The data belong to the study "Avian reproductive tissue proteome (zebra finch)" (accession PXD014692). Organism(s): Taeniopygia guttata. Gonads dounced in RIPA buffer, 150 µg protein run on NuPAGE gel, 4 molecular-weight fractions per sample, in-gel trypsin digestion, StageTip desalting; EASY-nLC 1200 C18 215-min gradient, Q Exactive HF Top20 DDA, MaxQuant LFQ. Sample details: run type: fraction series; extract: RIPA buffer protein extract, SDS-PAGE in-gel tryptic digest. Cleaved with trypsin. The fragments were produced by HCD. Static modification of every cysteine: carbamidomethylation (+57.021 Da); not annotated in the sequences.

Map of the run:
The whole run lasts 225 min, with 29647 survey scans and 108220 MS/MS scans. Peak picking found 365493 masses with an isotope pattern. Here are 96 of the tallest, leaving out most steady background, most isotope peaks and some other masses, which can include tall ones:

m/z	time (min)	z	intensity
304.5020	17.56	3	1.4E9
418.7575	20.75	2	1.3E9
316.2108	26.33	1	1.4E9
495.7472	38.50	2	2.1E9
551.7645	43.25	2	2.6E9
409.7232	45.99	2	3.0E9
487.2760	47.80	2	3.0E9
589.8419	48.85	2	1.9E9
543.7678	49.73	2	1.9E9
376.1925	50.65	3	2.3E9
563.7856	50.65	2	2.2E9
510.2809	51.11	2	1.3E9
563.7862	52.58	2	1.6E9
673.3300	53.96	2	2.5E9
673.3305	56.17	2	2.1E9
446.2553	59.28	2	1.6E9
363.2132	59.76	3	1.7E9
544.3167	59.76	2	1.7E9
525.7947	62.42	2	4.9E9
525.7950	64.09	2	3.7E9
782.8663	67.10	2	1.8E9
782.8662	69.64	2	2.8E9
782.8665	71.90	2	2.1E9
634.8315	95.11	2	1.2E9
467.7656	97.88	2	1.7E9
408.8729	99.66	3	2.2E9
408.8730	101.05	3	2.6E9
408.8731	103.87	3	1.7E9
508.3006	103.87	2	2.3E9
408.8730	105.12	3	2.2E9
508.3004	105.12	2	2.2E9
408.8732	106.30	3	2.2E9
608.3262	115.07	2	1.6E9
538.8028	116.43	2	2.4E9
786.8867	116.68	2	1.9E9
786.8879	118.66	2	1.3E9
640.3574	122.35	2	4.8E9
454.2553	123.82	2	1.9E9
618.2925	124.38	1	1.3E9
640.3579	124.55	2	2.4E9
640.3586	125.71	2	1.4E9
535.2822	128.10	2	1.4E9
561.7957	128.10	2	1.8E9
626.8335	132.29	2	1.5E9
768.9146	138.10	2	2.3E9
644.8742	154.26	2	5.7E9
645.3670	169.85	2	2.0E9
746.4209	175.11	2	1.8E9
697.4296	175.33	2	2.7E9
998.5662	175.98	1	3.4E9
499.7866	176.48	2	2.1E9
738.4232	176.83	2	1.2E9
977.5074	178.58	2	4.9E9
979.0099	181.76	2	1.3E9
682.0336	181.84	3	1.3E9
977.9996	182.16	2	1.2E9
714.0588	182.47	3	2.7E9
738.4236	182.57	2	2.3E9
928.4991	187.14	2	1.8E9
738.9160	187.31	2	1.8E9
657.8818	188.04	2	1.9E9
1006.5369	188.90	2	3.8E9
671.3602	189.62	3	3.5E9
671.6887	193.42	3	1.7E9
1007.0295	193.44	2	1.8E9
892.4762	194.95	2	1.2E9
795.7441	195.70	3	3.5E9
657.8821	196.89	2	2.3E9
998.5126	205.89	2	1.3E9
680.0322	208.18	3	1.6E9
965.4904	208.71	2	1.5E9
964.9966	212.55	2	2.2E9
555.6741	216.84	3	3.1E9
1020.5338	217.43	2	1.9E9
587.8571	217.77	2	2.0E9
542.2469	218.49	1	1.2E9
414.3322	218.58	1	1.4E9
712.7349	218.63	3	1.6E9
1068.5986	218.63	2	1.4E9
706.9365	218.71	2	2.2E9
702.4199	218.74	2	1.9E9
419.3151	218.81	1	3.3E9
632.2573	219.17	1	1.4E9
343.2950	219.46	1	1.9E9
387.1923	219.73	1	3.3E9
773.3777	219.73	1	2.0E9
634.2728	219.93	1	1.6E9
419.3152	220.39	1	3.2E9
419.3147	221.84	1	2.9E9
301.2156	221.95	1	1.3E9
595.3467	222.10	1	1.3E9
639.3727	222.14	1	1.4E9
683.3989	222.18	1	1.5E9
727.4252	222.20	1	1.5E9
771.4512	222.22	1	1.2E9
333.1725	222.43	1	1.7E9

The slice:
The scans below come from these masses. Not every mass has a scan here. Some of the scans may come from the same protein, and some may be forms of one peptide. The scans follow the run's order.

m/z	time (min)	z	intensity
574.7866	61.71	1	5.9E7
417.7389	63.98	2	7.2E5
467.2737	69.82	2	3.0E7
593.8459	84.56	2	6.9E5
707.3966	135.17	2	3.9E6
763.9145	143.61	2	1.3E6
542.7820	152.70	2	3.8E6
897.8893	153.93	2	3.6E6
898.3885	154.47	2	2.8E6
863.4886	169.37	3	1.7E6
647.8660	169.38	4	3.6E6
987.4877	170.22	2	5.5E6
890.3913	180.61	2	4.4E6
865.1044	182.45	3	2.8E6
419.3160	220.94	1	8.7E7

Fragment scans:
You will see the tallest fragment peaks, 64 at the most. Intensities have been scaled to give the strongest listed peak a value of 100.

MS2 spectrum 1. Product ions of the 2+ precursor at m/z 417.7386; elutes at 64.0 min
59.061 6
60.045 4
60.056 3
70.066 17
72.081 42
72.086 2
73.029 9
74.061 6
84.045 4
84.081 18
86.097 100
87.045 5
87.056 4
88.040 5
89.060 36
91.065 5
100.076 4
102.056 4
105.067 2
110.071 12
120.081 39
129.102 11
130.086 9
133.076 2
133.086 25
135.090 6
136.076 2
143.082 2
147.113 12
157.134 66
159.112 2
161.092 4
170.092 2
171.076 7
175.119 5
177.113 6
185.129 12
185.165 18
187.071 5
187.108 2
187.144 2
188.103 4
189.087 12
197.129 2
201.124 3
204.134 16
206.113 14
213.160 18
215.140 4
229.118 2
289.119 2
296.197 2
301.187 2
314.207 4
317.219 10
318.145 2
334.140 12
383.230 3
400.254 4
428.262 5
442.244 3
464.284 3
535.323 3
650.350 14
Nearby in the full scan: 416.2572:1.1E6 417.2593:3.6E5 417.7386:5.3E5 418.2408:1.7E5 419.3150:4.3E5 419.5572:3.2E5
Best hit: AIDAFLGK
Posterior probability: 99%
Protein: Fatty acid binding protein 5 (FABP5, A0A674HGS6)
Marked peaks:
mz,ion
147.113,y1
204.134,y2
317.219,y3
464.284,y4
535.323,y5
650.350,y6
185.129,b2
129.102,y1-18
130.086,y1-17
187.108,y2-17
157.134,a2
187.071,int(DA)
201.124,int(ID-28)
229.118,int(ID)
334.140,int(DAF)
84.081,K-17 immonium
86.097,L/I immonium
88.040,D immonium
120.081,F immonium

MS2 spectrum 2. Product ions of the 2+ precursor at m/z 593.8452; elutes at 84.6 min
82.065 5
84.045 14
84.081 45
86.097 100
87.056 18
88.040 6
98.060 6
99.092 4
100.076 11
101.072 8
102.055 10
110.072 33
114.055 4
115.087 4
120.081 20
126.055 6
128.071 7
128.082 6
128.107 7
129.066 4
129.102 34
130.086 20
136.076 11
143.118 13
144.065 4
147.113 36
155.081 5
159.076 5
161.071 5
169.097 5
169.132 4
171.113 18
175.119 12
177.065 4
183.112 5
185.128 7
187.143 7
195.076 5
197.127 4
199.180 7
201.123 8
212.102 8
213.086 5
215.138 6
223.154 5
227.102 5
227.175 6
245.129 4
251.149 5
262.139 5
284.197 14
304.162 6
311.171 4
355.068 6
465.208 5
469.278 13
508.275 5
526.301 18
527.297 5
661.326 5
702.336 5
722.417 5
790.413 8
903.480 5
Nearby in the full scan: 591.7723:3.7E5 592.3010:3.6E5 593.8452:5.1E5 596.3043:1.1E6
Best hit: GLLLYGTPPQK
Posterior probability: 98%
Protein: Very long-chain specific acyl-CoA dehydrogenase, mitochondrial (A0A674GB00)
Marked peaks:
mz,ion
147.113,y1
469.278,y4
790.413,y7
171.113,b2
284.197,b3
129.102,y1-18
130.086,y1-17
143.118,a2
84.045,Q-17 immonium
84.081,K-17 immonium
86.097,L/I immonium
101.072,Q immonium
136.076,Y immonium

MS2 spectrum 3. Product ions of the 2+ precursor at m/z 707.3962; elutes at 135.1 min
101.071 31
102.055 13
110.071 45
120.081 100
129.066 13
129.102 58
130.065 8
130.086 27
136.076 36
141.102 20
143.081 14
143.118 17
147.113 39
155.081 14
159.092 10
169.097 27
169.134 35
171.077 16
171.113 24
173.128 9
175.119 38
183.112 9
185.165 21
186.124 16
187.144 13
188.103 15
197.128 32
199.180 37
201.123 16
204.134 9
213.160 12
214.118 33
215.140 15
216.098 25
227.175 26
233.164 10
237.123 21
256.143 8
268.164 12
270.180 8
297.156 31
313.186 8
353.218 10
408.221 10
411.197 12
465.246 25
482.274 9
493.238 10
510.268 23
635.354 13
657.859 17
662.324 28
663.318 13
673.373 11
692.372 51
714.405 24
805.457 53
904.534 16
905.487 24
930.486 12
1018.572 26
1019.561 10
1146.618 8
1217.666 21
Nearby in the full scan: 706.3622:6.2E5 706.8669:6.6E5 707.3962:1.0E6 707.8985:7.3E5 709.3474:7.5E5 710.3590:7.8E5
Best hit: VPAQNVLGGLGGGFK
Posterior probability: 99%
Protein: Very long-chain specific acyl-CoA dehydrogenase, mitochondrial (A0A674GB00)
Marked peaks:
mz,ion
147.113,y1
408.221,y4
465.246,y5
635.354,y7
692.372,y8
805.457,y9
904.534,y10
1018.572,y11
1146.618,y12
1217.666,y13
657.859,y14(2+)
197.128,b2
268.164,b3
510.268,b5
129.102,y1-18
130.086,y1-17
493.238,b5-17
169.134,a2
482.274,a5
270.180,int(VLG)
297.156,int(PAQ)
411.197,int(PAQN)
101.071,Q immonium
120.081,F immonium

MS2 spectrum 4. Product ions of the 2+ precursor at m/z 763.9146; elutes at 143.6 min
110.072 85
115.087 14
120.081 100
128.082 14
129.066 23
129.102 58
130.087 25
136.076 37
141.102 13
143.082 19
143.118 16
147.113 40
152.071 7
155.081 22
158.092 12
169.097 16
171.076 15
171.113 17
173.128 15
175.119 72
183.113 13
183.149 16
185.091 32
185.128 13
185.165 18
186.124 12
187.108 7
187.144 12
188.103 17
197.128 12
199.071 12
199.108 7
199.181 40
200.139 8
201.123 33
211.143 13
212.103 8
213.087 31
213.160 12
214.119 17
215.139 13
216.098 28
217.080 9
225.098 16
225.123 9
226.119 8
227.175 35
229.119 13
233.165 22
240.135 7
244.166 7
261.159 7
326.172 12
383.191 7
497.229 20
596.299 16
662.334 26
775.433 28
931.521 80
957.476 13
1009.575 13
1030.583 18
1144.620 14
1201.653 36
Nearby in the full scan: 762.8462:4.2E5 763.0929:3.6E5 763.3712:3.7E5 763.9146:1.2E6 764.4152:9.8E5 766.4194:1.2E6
Best hit: DPLGNVGVLTGEVTR
Posterior probability: 99%
Protein: Very long-chain specific acyl-CoA dehydrogenase, mitochondrial (A0A674GB00)
Marked peaks:
mz,ion
175.119,y1
662.334,y6
775.433,y7
931.521,y9
1030.583,y10
1144.620,y11
1201.653,y12
213.087,b2
326.172,b3
383.191,b4
497.229,b5
596.299,b6
158.092,y1-17
185.091,a2

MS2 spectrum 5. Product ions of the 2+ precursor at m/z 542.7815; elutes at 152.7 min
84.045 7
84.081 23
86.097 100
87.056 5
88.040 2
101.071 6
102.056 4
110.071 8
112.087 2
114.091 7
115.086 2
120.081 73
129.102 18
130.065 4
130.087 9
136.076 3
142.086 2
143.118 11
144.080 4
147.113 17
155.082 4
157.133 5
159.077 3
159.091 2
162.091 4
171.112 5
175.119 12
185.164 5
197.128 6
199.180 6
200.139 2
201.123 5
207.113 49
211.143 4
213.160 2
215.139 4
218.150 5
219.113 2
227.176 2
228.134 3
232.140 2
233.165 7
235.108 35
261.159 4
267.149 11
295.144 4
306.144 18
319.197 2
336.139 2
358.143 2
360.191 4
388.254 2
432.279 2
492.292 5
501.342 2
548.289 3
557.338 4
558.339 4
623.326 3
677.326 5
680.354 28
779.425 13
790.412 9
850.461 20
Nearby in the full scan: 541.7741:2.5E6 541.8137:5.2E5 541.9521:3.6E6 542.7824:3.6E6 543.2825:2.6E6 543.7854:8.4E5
Best hit: SFAVGMFLGR
Posterior probability: 99%
Protein: Very long-chain specific acyl-CoA dehydrogenase, mitochondrial (A0A674GB00)
Marked peaks:
mz,ion
175.119,y1
232.140,y2
492.292,y4
623.326,y5
680.354,y6
779.425,y7
850.461,y8
235.108,b2
306.144,b3
207.113,a2
143.118,int(AV-28)
171.112,int(AV)
219.113,int(FA)
228.134,int(AVG)
233.165,int(FL-28)
261.159,int(FL)
336.139,int(GMF)
86.097,L/I immonium
112.087,R-17 immonium
120.081,F immonium

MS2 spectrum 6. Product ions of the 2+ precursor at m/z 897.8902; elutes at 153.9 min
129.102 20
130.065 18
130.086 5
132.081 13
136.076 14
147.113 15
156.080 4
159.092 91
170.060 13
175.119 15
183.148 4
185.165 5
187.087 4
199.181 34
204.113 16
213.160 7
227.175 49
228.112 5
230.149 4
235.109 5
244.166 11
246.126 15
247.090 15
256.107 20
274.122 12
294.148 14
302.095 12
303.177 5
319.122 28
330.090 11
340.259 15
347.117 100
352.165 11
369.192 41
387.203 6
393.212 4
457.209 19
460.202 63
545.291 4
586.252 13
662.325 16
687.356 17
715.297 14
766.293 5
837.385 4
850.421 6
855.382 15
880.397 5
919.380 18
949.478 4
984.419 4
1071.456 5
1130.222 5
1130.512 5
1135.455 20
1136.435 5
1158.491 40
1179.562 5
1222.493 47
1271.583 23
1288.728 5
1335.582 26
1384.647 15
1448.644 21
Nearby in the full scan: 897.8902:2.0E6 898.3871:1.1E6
Best hit: WCLISSEGFEEYM(+15.99)K
Posterior probability: 99%
Protein: Fatty acid binding protein 5 (FABP5, A0A674HGS6)
Marked peaks:
mz,ion
147.113,y1
294.148,y2
457.209,y3
586.252,y4
715.297,y5
919.380,y7
1135.455,y9
1222.493,y10
1335.582,y11
1448.644,y12
347.117,b2
460.202,b3
129.102,y1-18
130.086,y1-17
230.149,y2-64
393.212,y3-64
855.382,y7-64
1071.456,y9-64
1158.491,y10-64
1271.583,y11-64
319.122,a2
199.181,int(LI-28)
227.175,int(LI)
246.126,int(CL-28)
274.122,int(CL)
136.076,Y immonium
159.092,W immonium

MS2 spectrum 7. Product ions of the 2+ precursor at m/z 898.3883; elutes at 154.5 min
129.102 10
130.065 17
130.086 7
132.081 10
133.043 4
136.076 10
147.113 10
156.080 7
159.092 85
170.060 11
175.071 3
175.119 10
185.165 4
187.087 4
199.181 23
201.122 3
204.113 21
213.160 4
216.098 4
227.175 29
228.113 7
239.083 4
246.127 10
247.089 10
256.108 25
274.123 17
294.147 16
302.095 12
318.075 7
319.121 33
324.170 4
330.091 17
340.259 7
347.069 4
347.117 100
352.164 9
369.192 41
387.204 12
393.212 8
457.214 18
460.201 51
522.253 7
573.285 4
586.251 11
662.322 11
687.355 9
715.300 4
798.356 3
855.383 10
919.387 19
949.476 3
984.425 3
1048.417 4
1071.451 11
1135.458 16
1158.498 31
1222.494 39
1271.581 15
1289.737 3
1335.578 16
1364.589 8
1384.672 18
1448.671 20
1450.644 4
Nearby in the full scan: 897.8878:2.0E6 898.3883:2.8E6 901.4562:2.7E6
Best hit: WCLISSEGFEEYM(+15.99)K selected as M+1
Posterior probability: 99%
Protein: Fatty acid binding protein 5 (FABP5, A0A674HGS6)
Marked peaks:
mz,ion
147.113,y1
294.147,y2
457.214,y3
586.251,y4
715.300,y5
919.387,y7
1048.417,y8
1135.458,y9
1222.494,y10
1335.578,y11
1448.671,y12
347.117,b2
460.201,b3
573.285,b4
129.102,y1-18
130.086,y1-17
393.212,y3-64
522.253,y4-64
855.383,y7-64
984.425,y8-64
1158.498,y10-64
1271.581,y11-64
1384.672,y12-64
319.121,a2
175.071,int(SS)
199.181,int(LI-28)
201.122,int(IS)
227.175,int(LI)
246.127,int(CL-28)
274.123,int(CL)
387.204,int(CLI)
133.043,C(cam) immonium
136.076,Y immonium
159.092,W immonium

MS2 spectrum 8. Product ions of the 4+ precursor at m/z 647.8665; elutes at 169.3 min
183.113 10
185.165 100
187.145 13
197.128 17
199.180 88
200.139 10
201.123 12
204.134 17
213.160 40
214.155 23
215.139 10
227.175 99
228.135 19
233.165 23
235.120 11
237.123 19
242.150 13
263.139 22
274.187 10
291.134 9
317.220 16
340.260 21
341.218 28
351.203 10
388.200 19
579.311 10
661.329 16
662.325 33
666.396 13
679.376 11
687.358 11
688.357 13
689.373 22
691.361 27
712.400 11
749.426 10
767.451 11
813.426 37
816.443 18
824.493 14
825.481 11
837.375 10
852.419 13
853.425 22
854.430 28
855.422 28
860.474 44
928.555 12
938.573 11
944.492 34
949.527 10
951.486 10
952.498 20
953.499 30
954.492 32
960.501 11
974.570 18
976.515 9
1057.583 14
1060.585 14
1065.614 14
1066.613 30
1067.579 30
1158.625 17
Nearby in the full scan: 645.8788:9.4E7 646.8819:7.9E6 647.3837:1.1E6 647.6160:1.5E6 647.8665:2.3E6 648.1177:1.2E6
Best hit: LVQIVGQHDLGVGITLGAHQSIGFK selected as M+1
Posterior probability: 90%
Protein: Very long-chain specific acyl-CoA dehydrogenase, mitochondrial (A0A674GB00)
Marked peaks:
mz,ion
351.203,y3
679.376,y6
816.443,y7
944.492,y9
1057.583,y10
1158.625,y11
1067.579,y21(2+)
213.160,b2
341.218,b3
185.165,a2
242.150,int(LGA)

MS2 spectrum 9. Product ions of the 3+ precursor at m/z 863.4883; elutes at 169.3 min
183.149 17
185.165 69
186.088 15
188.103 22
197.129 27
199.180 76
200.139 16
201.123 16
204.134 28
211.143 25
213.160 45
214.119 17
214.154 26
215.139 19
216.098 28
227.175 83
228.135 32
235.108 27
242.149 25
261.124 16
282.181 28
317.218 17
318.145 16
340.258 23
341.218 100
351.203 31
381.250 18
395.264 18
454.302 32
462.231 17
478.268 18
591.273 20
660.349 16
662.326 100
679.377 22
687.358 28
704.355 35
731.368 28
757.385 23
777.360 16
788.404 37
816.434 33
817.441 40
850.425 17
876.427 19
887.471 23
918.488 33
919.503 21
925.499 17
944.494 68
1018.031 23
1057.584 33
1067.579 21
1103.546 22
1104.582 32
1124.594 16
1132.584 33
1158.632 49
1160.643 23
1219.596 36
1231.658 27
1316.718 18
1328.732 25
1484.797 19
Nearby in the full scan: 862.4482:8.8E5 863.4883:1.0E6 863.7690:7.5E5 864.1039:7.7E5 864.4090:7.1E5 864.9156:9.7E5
Best hit: LVQIVGQHDLGVGITLGAHQSIGFK selected as M+1
Posterior probability: 99%
Protein: Very long-chain specific acyl-CoA dehydrogenase, mitochondrial (A0A674GB00)
Marked peaks:
mz,ion
351.203,y3
679.377,y6
816.434,y7
887.471,y8
944.494,y9
1057.584,y10
1158.632,y11
1328.732,y13
925.499,y18(2+)
1018.031,y20(2+)
1067.579,y21(2+)
213.160,b2
341.218,b3
454.302,b4
1160.643,b11
1316.718,b13
185.165,a2
214.119,int(GVG)
242.149,int(LGA)
817.441,y7+i

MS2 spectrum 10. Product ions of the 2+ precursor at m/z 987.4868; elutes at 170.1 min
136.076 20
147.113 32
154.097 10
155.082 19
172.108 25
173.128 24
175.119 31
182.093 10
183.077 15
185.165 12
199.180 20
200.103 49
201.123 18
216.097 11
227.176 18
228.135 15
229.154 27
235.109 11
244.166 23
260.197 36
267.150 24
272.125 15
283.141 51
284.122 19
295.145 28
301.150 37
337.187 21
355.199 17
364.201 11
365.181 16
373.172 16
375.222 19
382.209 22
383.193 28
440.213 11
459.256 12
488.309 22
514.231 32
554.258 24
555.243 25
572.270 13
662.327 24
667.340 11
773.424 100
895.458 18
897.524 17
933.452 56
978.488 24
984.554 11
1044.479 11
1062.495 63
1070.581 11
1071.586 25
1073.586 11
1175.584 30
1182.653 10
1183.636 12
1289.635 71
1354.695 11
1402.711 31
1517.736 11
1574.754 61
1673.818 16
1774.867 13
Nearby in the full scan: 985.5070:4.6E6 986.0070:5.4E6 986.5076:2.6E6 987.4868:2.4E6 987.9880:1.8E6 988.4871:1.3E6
Best hit: QATVGDINIECPGMLDLK
Posterior probability: 99%
Protein: Putative acyl-Coenzyme A binding domain containing 7 (B5FYA7)
Marked peaks:
mz,ion
147.113,y1
260.197,y2
375.222,y3
488.309,y4
773.424,y7
933.452,y8
1062.495,y9
1175.584,y10
1289.635,y11
1402.711,y12
1517.736,y13
1574.754,y14
1673.818,y15
1774.867,y16
200.103,b2
301.150,b3
572.270,b6
1044.479,y9-18
182.093,b2-18
183.077,b2-17
283.141,b3-18
284.122,b3-17
382.209,b4-18
383.193,b4-17
440.213,b5-17
554.258,b6-18
555.243,b6-17
667.340,b7-18
895.458,b9-17
172.108,a2
978.488,precursor-18(2+)
155.082,int(PG)
173.128,int(TV-28)
201.123,int(TV)
228.135,int(IN)
272.125,int(VGD)
373.172,int(TVGD)
514.231,int(PGMLD)

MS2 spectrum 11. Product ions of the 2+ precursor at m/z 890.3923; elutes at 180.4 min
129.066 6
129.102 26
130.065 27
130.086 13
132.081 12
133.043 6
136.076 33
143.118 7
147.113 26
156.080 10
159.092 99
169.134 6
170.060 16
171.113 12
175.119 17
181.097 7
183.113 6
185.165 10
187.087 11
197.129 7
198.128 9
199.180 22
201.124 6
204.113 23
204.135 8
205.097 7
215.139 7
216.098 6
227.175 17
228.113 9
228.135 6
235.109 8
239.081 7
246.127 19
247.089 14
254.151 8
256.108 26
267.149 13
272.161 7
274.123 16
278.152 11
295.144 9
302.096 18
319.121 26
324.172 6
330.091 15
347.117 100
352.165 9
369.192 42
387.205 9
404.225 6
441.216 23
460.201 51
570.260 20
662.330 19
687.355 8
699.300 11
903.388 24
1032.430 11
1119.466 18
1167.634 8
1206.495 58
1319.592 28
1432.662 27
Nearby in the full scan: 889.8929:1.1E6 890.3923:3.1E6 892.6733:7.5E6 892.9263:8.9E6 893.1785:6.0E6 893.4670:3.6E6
Best hit: WCLISSEGFEEYMK selected as M+1
Posterior probability: 99%
Protein: Fatty acid binding protein 5 (FABP5, A0A674HGS6)
Marked peaks:
mz,ion
147.113,y1
278.152,y2
441.216,y3
570.260,y4
699.300,y5
903.388,y7
1032.430,y8
1119.466,y9
1206.495,y10
1319.592,y11
1432.662,y12
347.117,b2
460.201,b3
129.102,y1-18
130.086,y1-17
319.121,a2
183.113,int(IS-18)
199.180,int(LI-28)
201.124,int(IS)
205.097,int(GF)
227.175,int(LI)
246.127,int(CL-28)
274.123,int(CL)
387.205,int(CLI)
133.043,C(cam) immonium
136.076,Y immonium
159.092,W immonium

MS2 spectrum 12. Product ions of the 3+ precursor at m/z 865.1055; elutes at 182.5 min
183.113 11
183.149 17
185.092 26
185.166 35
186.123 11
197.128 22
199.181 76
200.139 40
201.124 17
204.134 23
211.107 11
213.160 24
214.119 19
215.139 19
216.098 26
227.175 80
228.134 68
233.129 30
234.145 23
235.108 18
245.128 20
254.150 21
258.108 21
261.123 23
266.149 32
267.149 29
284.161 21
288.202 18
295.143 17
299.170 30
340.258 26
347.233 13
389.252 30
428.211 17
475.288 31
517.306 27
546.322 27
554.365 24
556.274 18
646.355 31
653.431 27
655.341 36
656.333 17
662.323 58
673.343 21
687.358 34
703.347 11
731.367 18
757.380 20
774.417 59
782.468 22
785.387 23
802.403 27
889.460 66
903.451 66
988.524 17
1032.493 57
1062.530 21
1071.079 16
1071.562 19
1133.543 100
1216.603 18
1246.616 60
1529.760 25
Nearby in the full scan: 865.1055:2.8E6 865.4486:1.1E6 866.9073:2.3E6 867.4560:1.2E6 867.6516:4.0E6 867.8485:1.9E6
Best hit: LNAEQVFPYPSVLTEEQEQTLR selected as M+2
Posterior probability: 99%
Protein: Very long-chain specific acyl-CoA dehydrogenase, mitochondrial (A0A674GB00)
Marked peaks:
mz,ion
288.202,y2
389.252,y3
517.306,y4
646.355,y5
774.417,y6
903.451,y7
1032.493,y8
1133.543,y9
673.343,y11(2+)
1529.760,y13
228.134,b2
299.170,b3
428.211,b4
556.274,b5
655.341,b6
802.403,b7
1062.530,b9
1246.616,b11
186.123,y3-18(2+)
757.380,y6-17
211.107,b2-17
785.387,b7-17
200.139,a2
185.092,int(PS)
185.166,int(VL-28)
197.128,int(LT-18)
213.160,int(VL)
215.139,int(LT)
233.129,int(PY-28)
245.128,int(FP)
258.108,int(EQ)
261.123,int(PY)
266.149,int(PSV-18)
284.161,int(PSV)

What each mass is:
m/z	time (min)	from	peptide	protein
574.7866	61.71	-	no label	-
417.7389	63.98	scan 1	AIDAFLGK	FABP5
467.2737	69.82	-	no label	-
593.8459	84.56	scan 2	GLLLYGTPPQK	Very long-chain specific acyl-CoA dehydrogenase, mitochondrial (A0A674GB00)
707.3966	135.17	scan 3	VPAQNVLGGLGGGFK	Very long-chain specific acyl-CoA dehydrogenase, mitochondrial (A0A674GB00)
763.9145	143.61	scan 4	DPLGNVGVLTGEVTR	Very long-chain specific acyl-CoA dehydrogenase, mitochondrial (A0A674GB00)
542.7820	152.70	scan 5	SFAVGMFLGR	Very long-chain specific acyl-CoA dehydrogenase, mitochondrial (A0A674GB00)
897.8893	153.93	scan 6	WCLISSEGFEEYM(+15.99)K	FABP5
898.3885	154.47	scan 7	WCLISSEGFEEYM(+15.99)K selected as M+1	FABP5
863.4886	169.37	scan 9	LVQIVGQHDLGVGITLGAHQSIGFK selected as M+1	Very long-chain specific acyl-CoA dehydrogenase, mitochondrial (A0A674GB00)
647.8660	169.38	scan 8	LVQIVGQHDLGVGITLGAHQSIGFK selected as M+1	Very long-chain specific acyl-CoA dehydrogenase, mitochondrial (A0A674GB00)
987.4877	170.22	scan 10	QATVGDINIECPGMLDLK	Putative acyl-Coenzyme A binding domain containing 7 (B5FYA7)
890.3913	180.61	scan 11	WCLISSEGFEEYMK selected as M+1	FABP5
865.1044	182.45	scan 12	LNAEQVFPYPSVLTEEQEQTLR selected as M+2	Very long-chain specific acyl-CoA dehydrogenase, mitochondrial (A0A674GB00)
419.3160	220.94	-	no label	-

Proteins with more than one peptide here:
- Scans 1, 6, 7 and 11: 2 peptides of Fatty acid binding protein 5 (FABP5, A0A674HGS6). These scans cover residues 53-74 of its 185 residues.
- Scans 2, 3, 4, 5, 8, 9 and 12: 6 peptides of Very long-chain specific acyl-CoA dehydrogenase, mitochondrial (A0A674GB00). These scans cover residues 56-87, 147-182, 301-315 and 477-491 of its 608 residues.